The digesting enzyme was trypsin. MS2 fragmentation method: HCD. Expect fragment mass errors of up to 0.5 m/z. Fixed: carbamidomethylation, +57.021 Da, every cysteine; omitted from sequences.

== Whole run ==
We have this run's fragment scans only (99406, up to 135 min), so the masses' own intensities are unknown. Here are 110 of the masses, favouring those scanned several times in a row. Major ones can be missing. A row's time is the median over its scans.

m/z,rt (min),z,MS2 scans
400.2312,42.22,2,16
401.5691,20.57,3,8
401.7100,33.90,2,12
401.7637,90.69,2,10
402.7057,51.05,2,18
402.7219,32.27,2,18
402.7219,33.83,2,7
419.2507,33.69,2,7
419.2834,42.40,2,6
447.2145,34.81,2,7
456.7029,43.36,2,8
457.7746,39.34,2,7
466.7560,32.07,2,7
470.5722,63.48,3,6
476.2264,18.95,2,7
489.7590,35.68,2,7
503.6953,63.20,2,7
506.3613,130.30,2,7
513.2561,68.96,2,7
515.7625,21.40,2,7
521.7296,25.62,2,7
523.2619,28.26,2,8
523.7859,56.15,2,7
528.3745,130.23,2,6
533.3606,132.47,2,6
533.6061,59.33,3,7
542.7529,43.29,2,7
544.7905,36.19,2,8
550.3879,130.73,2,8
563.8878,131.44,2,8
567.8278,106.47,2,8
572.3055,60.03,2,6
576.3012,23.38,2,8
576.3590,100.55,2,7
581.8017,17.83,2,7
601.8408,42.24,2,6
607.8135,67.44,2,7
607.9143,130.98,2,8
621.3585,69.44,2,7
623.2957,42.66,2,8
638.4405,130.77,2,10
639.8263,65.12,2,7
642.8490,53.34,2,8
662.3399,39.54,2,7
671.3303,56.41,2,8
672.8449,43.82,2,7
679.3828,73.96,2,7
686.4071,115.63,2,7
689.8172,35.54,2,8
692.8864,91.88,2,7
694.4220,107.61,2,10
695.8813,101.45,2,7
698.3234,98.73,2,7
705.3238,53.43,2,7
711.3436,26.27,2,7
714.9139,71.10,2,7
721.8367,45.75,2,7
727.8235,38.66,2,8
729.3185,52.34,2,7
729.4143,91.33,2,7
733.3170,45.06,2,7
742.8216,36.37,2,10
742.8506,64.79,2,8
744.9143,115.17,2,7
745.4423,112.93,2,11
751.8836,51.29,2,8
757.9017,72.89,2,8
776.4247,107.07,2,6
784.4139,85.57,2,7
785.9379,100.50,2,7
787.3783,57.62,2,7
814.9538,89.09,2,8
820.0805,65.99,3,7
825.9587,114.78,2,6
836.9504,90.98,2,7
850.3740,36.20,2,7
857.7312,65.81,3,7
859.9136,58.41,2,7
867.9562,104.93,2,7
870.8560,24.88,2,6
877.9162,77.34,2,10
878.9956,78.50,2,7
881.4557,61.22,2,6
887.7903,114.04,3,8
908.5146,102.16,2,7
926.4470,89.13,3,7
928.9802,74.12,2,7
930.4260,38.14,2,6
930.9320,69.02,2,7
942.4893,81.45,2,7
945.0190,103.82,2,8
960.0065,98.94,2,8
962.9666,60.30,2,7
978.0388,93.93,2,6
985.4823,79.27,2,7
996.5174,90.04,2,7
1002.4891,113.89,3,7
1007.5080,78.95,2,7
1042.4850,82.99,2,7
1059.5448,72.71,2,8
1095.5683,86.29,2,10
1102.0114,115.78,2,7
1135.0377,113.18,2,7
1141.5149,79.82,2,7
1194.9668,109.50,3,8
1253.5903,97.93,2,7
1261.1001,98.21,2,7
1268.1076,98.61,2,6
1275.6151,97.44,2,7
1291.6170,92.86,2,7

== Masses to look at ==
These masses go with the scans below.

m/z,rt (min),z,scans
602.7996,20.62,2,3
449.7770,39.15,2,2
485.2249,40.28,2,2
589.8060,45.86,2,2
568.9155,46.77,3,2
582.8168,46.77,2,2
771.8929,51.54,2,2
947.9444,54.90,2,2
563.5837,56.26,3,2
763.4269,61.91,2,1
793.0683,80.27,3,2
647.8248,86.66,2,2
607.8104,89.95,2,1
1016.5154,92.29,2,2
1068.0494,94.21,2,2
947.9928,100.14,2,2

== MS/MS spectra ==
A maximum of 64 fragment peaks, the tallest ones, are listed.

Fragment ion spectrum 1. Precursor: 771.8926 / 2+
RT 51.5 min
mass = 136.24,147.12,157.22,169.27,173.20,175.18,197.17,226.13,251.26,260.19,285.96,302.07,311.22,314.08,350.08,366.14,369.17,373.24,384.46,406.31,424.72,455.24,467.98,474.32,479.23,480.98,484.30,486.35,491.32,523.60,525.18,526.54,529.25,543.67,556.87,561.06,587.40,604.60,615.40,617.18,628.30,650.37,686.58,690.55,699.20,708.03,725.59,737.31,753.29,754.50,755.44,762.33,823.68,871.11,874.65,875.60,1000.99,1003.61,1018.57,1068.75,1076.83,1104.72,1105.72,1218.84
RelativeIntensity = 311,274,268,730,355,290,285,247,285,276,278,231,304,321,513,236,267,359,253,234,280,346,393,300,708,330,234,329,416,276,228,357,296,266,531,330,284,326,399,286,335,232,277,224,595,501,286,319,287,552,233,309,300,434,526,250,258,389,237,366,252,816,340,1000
Proposed peptide: GAPVNTETGELVAER (near certain, 99%)
Peaks accounted for:
* 157.22 = y1-H2O
* 175.18 = y1
* 226.13 = b3
* 474.32 = y4
* 587.40 = y5
* 708.03 = y13++
* 874.65 = y8
* 875.60 = y8 M+1
* 1003.61 = y9
* 1104.72 = y10
* 1105.72 = y10 M+1
* 1218.84 = y11

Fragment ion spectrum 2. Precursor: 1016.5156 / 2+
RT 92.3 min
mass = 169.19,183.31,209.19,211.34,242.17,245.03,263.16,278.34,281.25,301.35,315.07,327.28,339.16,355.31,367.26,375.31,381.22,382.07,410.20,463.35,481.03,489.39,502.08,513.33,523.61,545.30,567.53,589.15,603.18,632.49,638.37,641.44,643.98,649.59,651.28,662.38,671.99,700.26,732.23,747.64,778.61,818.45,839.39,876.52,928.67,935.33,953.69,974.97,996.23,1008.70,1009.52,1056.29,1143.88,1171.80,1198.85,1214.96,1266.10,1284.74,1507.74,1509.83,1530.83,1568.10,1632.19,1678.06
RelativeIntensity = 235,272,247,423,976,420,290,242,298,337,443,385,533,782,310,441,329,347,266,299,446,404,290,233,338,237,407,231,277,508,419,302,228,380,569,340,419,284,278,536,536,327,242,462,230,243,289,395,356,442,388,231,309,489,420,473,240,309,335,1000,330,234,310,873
Proposed peptide: LGAIPAPIQYPMGAENDFK (very likely, 90%)
Peaks accounted for:
* 242.17 = b3
* 355.31 = b4
* 523.61 = b6 or y4
* 839.39 = y15++
* 1008.70 = y9
* 1171.80 = y10
* 1509.83 = y13
* 1678.06 = y15

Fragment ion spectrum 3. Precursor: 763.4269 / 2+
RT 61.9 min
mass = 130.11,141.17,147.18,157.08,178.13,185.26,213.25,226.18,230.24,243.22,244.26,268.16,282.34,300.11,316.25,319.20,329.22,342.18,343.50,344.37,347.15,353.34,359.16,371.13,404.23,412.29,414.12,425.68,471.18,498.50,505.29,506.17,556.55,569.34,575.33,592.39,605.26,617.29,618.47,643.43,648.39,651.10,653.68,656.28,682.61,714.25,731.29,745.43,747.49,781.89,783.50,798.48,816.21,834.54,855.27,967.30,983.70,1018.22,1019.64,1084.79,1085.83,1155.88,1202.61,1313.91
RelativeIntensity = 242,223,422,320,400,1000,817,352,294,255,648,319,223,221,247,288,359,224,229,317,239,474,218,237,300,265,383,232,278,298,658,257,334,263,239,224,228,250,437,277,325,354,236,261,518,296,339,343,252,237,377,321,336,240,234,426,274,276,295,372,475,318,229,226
Proposed peptide: VISAATEATPVEIPK (near certain, 99%)
Peaks accounted for:
* 130.11 = y1-NH3
* 147.18 = y1
* 185.26 = a2
* 213.25 = b2
* 226.18 = y2-H2O
* 244.26 = y2
* 282.34 = b3-H2O
* 353.34 = b4-H2O
* 682.61 = y6
* 714.25 = y14++
* 783.50 = y7
* 983.70 = y9
* 1084.79 = y10
* 1155.88 = y11
* 1313.91 = y13

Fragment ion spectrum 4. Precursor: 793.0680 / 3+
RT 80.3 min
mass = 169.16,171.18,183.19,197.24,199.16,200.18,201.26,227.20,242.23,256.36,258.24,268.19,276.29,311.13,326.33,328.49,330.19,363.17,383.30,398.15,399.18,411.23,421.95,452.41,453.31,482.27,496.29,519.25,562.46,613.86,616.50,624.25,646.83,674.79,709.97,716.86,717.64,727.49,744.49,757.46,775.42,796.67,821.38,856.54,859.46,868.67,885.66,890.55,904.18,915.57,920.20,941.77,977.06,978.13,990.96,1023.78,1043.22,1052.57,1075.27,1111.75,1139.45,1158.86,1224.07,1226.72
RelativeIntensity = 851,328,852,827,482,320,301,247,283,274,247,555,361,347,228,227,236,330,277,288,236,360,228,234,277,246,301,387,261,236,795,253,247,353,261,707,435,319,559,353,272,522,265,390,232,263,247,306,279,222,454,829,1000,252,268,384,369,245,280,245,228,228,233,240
Proposed peptide: LDPVAGIAVDVTHETDQPGVSEK (near certain, 99%)
Peaks accounted for:
* 258.24 = y2-H2O
* 276.29 = y2
* 326.33 = b3
* 363.17 = y3
* 496.29 = b5
* 519.25 = y5
* 613.86 = y11++
* 616.50 = y6
* 744.49 = y7
* 821.38 = y15++
* 856.54 = y16++
* 859.46 = y8
* 904.18 = y17-H2O++
* 941.77 = y18++
* 977.06 = y19++
* 1075.27 = y21++
* 1226.72 = y11

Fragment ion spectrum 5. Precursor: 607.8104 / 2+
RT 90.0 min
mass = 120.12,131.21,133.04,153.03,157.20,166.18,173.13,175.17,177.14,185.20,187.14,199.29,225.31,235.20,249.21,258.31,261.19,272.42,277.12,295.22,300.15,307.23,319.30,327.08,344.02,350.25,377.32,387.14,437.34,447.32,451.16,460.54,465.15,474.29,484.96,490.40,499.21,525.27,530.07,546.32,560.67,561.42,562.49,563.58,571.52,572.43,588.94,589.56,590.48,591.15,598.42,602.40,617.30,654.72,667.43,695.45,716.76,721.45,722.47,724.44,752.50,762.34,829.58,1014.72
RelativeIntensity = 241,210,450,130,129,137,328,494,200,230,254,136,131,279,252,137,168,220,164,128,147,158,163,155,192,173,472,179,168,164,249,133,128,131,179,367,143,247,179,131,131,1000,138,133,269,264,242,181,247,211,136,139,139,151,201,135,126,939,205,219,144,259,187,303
Proposed peptide: no reliable match

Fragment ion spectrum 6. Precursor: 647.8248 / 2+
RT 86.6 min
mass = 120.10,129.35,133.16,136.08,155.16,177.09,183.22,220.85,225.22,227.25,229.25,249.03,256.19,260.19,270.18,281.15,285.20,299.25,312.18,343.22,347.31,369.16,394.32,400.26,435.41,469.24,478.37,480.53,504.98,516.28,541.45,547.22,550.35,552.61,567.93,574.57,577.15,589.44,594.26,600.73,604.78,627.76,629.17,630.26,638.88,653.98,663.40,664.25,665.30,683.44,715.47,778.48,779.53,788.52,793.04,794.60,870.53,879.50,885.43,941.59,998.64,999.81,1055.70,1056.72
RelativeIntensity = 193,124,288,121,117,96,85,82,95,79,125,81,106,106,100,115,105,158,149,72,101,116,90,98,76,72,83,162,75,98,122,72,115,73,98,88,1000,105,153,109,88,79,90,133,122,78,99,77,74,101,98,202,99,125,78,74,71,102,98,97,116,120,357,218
Proposed peptide: AAPGGYDLDFLR (near certain, 99%)
Peaks accounted for:
* 120.10 = F immonium
* 136.08 = Y immonium
* 270.18 = y2-H2O
* 435.41 = y3
* 550.35 = y4
* 577.15 = y10++
* 638.88 = prec-H2O++
* 663.40 = y5
* 778.48 = y6
* 779.53 = y6 M+1
* 941.59 = y7
* 998.64 = y8
* 1055.70 = y9
* 1056.72 = y9 M+1

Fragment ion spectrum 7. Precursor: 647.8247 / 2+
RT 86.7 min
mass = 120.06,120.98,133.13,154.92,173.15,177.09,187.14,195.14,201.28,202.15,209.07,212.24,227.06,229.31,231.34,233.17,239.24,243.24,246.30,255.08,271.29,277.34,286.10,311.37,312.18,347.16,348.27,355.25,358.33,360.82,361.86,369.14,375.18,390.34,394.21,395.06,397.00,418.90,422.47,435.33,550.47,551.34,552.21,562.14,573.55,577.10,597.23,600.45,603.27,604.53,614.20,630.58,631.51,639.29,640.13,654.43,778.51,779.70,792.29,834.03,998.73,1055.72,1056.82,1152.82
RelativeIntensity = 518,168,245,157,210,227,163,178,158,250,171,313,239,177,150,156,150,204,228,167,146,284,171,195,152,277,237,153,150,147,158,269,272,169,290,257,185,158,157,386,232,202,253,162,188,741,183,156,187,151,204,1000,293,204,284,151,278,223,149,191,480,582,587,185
Same precursor as scan 6 and at about the same time. Recurring here: scan 6's y3, y4, y6, y8, y9 and y10++.
Proposed peptide: AAPGGYDLDFLR (near certain, 99%)
Peaks accounted for:
* 120.06 = F immonium
* 212.24 = a3
* 271.29 = y2-NH3
* 435.33 = y3
* 550.47 = y4
* 577.10 = y10++
* 639.29 = prec-H2O++
* 778.51 = y6
* 998.73 = y8
* 1055.72 = y9
* 1152.82 = y10

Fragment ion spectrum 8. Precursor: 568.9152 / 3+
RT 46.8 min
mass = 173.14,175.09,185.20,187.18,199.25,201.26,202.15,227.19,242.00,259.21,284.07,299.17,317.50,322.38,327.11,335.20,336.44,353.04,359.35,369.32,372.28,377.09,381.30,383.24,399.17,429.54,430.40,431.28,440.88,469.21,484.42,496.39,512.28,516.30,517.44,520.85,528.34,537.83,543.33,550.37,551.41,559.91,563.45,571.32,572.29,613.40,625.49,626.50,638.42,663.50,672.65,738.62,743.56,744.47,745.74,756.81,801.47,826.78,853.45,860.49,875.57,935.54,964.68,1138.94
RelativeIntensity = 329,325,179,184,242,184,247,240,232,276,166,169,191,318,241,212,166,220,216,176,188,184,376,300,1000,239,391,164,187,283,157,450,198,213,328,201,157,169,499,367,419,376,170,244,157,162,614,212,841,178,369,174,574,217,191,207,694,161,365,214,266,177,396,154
Proposed peptide: EDGDM[Oxidation]TCHAELAALR (near certain, 99%)
Peaks accounted for:
* 175.09 = y1
* 227.19 = b2-H2O
* 359.35 = y3
* 372.28 = y7++
* 381.30 = y10+++
* 399.17 = b4-H2O
* 430.40 = y4
* 440.88 = y8++
* 517.44 = b9++
* 520.85 = y9++
* 543.33 = y5
* 571.32 = y10++
* 638.42 = b11++
* 672.65 = y6
* 743.56 = y7
* 744.47 = y7 M+1

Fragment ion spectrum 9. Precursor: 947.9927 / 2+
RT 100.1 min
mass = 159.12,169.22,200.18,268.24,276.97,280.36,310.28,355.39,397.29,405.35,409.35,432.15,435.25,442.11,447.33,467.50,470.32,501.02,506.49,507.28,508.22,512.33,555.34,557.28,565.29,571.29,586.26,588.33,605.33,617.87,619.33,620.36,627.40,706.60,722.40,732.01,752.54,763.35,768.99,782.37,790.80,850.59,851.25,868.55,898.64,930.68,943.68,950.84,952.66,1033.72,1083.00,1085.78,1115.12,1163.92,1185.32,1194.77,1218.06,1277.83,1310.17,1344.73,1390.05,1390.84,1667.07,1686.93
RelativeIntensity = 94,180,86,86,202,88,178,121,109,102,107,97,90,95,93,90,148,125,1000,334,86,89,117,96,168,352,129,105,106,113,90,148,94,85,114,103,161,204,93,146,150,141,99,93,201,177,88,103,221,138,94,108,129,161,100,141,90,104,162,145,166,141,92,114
Proposed peptide: INGSDVDLEGLYIPVYK (near certain, 99%)
Peaks accounted for:
* 200.18 = a2
* 268.24 = b3-NH3
* 310.28 = y2
* 355.39 = b4-NH3
* 409.35 = y3
* 470.32 = b5-NH3
* 506.49 = y4
* 586.26 = b6
* 619.33 = y5
* 782.37 = y6
* 943.68 = b9
* 952.66 = y8
* 1194.77 = y10

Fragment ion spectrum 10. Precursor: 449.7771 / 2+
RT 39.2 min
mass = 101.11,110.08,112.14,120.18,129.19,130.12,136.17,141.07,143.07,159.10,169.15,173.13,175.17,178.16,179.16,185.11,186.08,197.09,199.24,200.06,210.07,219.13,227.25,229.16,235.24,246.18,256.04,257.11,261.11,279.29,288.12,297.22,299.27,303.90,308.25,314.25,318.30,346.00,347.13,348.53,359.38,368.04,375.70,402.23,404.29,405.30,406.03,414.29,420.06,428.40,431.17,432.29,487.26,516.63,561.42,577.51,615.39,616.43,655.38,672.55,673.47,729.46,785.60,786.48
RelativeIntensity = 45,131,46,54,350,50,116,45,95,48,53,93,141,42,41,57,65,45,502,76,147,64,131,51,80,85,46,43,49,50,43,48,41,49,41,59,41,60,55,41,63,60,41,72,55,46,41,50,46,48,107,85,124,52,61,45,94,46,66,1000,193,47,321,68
Proposed peptide: ILQGQALR (near certain, 98%)
Peaks accounted for:
* 175.17 = y1
* 199.24 = a2
* 227.25 = b2
* 359.38 = y3
* 487.26 = y4
* 672.55 = y6
* 673.47 = y6 M+1
* 785.60 = y7
* 786.48 = y7 M+1

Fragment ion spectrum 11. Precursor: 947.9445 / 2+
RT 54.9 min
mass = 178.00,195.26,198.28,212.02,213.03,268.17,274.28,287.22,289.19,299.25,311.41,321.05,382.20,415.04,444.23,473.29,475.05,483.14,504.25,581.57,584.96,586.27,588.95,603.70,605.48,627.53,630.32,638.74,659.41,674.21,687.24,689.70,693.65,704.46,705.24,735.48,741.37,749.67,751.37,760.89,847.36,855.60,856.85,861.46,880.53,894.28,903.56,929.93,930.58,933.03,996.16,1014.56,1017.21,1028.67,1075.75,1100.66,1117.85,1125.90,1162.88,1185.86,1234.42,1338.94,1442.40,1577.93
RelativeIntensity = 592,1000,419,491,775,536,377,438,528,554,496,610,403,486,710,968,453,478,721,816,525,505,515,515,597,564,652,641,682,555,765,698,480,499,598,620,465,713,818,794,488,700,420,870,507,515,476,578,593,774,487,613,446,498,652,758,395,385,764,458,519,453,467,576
Proposed peptide: no peptide assigned

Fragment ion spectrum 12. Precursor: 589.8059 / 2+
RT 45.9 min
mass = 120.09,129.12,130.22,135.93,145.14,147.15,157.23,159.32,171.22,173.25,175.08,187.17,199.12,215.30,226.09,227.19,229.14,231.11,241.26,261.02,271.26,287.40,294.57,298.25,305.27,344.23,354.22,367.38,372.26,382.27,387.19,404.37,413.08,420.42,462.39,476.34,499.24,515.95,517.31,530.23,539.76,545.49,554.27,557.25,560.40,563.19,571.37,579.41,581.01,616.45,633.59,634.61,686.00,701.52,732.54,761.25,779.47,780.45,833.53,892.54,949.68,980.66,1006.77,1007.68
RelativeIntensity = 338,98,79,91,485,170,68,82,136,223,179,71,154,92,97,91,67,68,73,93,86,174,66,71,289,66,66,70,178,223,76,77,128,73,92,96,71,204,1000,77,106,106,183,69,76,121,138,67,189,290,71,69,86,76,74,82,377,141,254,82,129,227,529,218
Proposed peptide: TAGGLYVPDSAK (near certain, 99%)
Peaks accounted for:
* 129.12 = y1-H2O
* 135.93 = Y immonium
* 145.14 = a2
* 147.15 = y1
* 173.25 = b2
* 287.40 = b4 or y3-H2O
* 305.27 = y3
* 372.26 = a5
* 382.27 = b5-H2O
* 420.42 = y4
* 499.24 = y5-H2O
* 517.31 = y5
* 545.49 = b6-H2O
* 563.19 = b6
* 581.01 = prec-H2O++
* 616.45 = y6
* 779.47 = y7
* 780.45 = y7 M+1
* 892.54 = y8
* 949.68 = y9
* 1006.77 = y10
* 1007.68 = y10 M+1

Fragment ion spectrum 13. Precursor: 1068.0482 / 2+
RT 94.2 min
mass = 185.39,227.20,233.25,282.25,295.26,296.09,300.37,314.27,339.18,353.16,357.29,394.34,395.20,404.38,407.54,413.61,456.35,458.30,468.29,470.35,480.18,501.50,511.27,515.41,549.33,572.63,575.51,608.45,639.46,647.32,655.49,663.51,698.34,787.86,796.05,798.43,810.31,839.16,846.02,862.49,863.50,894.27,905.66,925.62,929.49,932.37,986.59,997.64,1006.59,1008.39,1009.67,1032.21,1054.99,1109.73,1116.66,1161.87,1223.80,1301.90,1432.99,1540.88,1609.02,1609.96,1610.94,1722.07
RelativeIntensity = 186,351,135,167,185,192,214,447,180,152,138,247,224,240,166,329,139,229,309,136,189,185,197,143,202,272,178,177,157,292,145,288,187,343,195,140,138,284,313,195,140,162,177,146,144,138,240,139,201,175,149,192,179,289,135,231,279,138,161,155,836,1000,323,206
Proposed peptide: LISVLPSTSETLCAIGACNK at M+1 (likely, 65%); else something else (long shot, 35%)
Peaks accounted for:
* 227.20 = b2
* 314.27 = b3
* 413.61 = b4
* 549.33 = y5
* 1006.59 = y9
* 1009.67 = b10-H2O
* 1223.80 = b12-H2O
* 1609.02 = y15
* 1609.96 = y15 M+1
* 1722.07 = y16

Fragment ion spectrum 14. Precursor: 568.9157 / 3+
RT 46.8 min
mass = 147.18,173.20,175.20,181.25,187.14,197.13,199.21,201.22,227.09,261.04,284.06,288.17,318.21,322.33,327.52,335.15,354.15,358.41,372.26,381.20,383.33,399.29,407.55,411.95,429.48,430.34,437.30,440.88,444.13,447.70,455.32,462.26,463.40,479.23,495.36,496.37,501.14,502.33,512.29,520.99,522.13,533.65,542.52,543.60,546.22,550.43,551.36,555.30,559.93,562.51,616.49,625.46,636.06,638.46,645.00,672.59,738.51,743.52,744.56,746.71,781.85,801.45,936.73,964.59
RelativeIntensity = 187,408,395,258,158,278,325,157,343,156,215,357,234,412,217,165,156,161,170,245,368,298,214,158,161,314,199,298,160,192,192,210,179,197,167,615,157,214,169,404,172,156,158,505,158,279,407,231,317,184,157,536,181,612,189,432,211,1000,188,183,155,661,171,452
The same precursor as scan 8 and at about the same time. Recurring here: scan 8's y1, y4, y5, y6, y7, y7++, y8++ and y9++.
Proposed peptide: EDGDM[Oxidation]TCHAELAALR (near certain, 99%)
Peaks accounted for:
* 175.20 = y1
* 227.09 = b2-H2O
* 284.06 = b3-H2O
* 288.17 = y2
* 372.26 = y7++
* 430.34 = y4
* 440.88 = y8++
* 520.99 = y9++
* 543.60 = y5
* 546.22 = b5-H2O
* 638.46 = b11++
* 645.00 = y11++
* 672.59 = y6
* 743.52 = y7
* 744.56 = y7 M+1

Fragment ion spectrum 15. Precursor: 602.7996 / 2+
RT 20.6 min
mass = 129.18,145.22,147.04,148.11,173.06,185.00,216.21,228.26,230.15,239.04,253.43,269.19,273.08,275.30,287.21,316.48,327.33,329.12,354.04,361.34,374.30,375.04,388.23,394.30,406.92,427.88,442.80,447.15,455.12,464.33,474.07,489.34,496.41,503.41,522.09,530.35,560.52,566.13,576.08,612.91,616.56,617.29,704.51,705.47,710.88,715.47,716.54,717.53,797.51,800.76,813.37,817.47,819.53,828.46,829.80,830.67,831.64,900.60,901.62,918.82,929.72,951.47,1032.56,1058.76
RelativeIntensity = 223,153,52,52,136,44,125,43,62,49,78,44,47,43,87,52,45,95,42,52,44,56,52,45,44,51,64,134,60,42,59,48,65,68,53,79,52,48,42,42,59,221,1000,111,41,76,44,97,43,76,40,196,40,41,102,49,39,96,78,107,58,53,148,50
Proposed peptide: TANTLSGGEAQR (near certain, 99%)
Peaks accounted for:
* 145.22 = a2
* 173.06 = b2
* 269.19 = b3-H2O
* 287.21 = b3
* 374.30 = y3
* 388.23 = b4
* 503.41 = y4
* 617.29 = y6
* 704.51 = y7
* 705.47 = y7 M+1
* 813.37 = b9-H2O
* 817.47 = y8
* 900.60 = y9-H2O
* 1032.56 = y10

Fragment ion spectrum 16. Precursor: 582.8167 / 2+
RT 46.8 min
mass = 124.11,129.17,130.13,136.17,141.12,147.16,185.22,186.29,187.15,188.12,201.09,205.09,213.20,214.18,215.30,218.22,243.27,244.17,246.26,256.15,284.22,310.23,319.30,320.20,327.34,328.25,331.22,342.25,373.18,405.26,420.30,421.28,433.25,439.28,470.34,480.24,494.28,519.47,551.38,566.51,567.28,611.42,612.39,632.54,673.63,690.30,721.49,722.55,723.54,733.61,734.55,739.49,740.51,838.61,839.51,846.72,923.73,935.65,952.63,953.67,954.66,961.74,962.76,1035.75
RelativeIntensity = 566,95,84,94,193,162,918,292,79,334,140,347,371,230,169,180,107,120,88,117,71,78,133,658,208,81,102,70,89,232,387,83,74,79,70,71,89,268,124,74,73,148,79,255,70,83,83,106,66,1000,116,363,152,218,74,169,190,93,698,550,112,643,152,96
Proposed peptide: LVNVQSDYVK (near certain, 99%)
Peaks accounted for:
* 129.17 = y1-H2O
* 136.17 = Y immonium
* 147.16 = y1
* 185.22 = a2
* 213.20 = b2
* 246.26 = y2
* 310.23 = b3-NH3
* 327.34 = b3
* 611.42 = y5
* 612.39 = y5 M+1
* 721.49 = y6-H2O
* 739.49 = y6
* 740.51 = y6 M+1
* 838.61 = y7
* 839.51 = y7 M+1
* 935.65 = y8-NH3
* 952.63 = y8

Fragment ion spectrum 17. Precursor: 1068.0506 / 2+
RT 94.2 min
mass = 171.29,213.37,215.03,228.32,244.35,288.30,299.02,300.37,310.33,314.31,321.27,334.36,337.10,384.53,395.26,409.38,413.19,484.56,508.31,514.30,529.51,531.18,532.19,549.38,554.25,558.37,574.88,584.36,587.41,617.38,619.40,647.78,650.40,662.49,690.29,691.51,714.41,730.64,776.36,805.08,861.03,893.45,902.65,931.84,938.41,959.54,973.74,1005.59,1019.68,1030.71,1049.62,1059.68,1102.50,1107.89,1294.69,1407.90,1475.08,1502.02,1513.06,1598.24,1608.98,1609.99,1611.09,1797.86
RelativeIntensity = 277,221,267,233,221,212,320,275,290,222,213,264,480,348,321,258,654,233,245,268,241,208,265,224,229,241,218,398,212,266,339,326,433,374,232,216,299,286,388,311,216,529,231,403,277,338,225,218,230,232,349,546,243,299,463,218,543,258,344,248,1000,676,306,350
Proposed peptide: LISVLPSTSETLCAIGACNK at M+1 (very likely, 90%)
Peaks accounted for:
* 244.35 = y2-NH3
* 314.31 = b3
* 395.26 = b4-H2O
* 413.19 = b4
* 508.31 = b5-H2O
* 531.18 = y5-H2O
* 532.19 = y5-NH3
* 549.38 = y5
* 554.25 = y10++
* 662.49 = y6
* 805.08 = y15++
* 893.45 = y8
* 1608.98 = y15
* 1609.99 = y15 M+1

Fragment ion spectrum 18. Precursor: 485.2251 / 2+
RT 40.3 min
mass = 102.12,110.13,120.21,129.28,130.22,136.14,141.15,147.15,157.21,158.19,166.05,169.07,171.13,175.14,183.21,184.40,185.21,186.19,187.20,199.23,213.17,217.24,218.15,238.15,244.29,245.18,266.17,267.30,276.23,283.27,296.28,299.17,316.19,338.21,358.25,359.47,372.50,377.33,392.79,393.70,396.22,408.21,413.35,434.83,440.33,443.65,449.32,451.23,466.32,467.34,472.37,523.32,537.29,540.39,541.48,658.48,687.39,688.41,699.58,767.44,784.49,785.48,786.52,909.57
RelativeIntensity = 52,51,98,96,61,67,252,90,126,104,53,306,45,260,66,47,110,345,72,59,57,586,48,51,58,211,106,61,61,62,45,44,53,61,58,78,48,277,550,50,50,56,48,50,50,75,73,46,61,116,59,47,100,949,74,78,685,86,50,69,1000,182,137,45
Proposed peptide: ANPFYSDR (near certain, 99%)
Peaks accounted for:
* 120.21 = F immonium
* 136.14 = Y immonium
* 157.21 = y1-H2O
* 169.07 = b2-NH3
* 175.14 = y1
* 186.19 = b2
* 266.17 = b3-NH3
* 283.27 = b3
* 377.33 = y3
* 392.79 = y6++
* 413.35 = b4-NH3
* 523.32 = y4-NH3
* 540.39 = y4
* 541.48 = y4 M+1
* 687.39 = y5
* 688.41 = y5 M+1
* 784.49 = y6
* 785.48 = y6 M+1

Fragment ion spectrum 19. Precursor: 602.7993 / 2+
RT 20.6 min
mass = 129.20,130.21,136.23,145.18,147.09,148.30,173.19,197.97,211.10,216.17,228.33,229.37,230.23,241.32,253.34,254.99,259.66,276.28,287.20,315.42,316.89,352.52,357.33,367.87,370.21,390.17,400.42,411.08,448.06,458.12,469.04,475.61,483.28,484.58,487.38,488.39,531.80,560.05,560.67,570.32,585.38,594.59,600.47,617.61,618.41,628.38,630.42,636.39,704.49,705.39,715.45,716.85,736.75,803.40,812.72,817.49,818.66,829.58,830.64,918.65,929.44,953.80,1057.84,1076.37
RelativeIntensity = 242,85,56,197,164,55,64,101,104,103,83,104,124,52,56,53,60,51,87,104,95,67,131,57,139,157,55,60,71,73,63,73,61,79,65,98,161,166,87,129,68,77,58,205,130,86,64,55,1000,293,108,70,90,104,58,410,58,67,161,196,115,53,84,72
The same precursor as scan 15 and at about the same time. Recurring here: scan 15's b2, b3, y6, y7 and y8.
Proposed peptide: TANTLSGGEAQR (near certain, 99%)
Peaks accounted for:
* 145.18 = a2
* 173.19 = b2
* 287.20 = b3
* 357.33 = y3-NH3
* 370.21 = b4-H2O
* 483.28 = b5-H2O
* 570.32 = b6-H2O
* 600.47 = y6-NH3
* 617.61 = y6
* 628.38 = b7-NH3
* 704.49 = y7
* 705.39 = y7 M+1
* 817.49 = y8
* 818.66 = y8 M+1
* 918.65 = y9

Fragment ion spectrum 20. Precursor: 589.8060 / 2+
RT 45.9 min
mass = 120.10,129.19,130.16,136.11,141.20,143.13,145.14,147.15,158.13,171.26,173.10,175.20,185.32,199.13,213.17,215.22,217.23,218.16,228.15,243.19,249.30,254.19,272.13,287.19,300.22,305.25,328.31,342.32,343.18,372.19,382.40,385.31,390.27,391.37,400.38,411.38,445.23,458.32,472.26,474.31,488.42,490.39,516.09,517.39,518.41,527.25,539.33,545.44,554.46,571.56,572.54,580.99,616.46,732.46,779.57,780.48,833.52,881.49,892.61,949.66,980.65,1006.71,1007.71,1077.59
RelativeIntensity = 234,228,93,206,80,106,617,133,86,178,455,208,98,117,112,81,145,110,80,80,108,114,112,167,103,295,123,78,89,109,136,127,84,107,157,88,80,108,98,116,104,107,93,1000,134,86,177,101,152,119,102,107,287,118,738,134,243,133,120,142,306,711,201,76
The same precursor as scan 12 and at about the same time. Recurring here: scan 12's y1, y3, y5, y6, y7, y8, y9 and y10.
Proposed peptide: TAGGLYVPDSAK (near certain, 99%)
Peaks accounted for:
* 129.19 = y1-H2O
* 136.11 = Y immonium
* 145.14 = a2
* 147.15 = y1
* 173.10 = b2
* 287.19 = b4
* 305.25 = y3
* 382.40 = b5-H2O
* 400.38 = b5
* 517.39 = y5
* 518.41 = y5 M+1
* 545.44 = b6-H2O
* 580.99 = prec-H2O++
* 616.46 = y6
* 779.57 = y7
* 780.48 = y7 M+1
* 892.61 = y8
* 949.66 = y9
* 1006.71 = y10
* 1007.71 = y10 M+1
* 1077.59 = y11

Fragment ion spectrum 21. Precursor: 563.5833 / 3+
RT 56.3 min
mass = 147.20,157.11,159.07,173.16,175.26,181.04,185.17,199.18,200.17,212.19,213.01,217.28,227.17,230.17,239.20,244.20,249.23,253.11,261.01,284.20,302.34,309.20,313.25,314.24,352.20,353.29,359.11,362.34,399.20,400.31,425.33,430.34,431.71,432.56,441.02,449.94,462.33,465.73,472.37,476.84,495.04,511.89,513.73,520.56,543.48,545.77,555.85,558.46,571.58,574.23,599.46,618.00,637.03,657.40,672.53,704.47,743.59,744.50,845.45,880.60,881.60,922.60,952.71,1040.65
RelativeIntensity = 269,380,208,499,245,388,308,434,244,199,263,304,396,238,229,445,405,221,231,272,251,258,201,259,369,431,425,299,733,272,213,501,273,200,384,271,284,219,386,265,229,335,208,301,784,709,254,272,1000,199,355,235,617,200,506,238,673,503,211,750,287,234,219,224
Compared with scan 8, this peptide measures about 16.00 Da lighter. Shared peaks include that scan's y1, y4, y5, y6, y7, y8++ and y10++.
Proposed peptide: EDGDMTCHAELAALR (near certain, 99%)
Peaks accounted for:
* 157.11 = y1-H2O
* 175.26 = y1
* 227.17 = b2-H2O
* 284.20 = b3-H2O
* 302.34 = b3
* 399.20 = b4-H2O
* 400.31 = b4-H2O M+1
* 430.34 = y4
* 441.02 = y8++
* 543.48 = y5
* 571.58 = y10++
* 637.03 = y11++
* 672.53 = y6
* 743.59 = y7
* 880.60 = y8
* 881.60 = y8 M+1
* 1040.65 = y9

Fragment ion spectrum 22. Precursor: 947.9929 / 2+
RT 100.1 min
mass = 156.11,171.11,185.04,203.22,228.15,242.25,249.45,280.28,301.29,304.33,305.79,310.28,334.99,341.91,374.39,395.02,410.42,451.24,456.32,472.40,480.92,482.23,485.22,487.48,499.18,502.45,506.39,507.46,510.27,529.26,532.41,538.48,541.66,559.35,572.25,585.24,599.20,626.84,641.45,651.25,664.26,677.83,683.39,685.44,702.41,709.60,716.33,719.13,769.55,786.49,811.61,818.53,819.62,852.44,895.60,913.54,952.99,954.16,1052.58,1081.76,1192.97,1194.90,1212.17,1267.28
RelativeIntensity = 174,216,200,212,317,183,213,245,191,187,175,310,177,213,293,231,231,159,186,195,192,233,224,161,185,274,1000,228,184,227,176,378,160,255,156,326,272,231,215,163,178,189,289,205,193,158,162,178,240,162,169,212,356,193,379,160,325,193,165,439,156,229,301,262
The same precursor as scan 9 and at about the same time. Recurring here: scan 9's y2, y4, y8 and y10.
Proposed peptide: INGSDVDLEGLYIPVYK (near certain, 99%)
Peaks accounted for:
* 228.15 = b2
* 310.28 = y2
* 487.48 = b5
* 506.39 = y4
* 507.46 = y4 M+1
* 541.66 = y9++
* 683.39 = b7-H2O
* 895.60 = y7
* 952.99 = y8
* 954.16 = y8 M+1
* 1081.76 = y9
* 1194.90 = y10

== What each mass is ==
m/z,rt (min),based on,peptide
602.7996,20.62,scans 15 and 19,TANTLSGGEAQR
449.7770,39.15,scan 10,ILQGQALR
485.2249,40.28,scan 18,ANPFYSDR
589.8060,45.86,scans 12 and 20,TAGGLYVPDSAK
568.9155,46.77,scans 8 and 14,EDGDM[Oxidation]TCHAELAALR
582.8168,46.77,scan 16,LVNVQSDYVK
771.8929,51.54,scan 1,GAPVNTETGELVAER
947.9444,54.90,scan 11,unlabelled
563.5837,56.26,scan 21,EDGDMTCHAELAALR
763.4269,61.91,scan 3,VISAATEATPVEIPK
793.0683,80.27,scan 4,LDPVAGIAVDVTHETDQPGVSEK
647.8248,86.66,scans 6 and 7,AAPGGYDLDFLR
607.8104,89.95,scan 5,unlabelled
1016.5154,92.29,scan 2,LGAIPAPIQYPMGAENDFK
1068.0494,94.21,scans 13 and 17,LISVLPSTSETLCAIGACNK at M+1
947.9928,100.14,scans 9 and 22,INGSDVDLEGLYIPVYK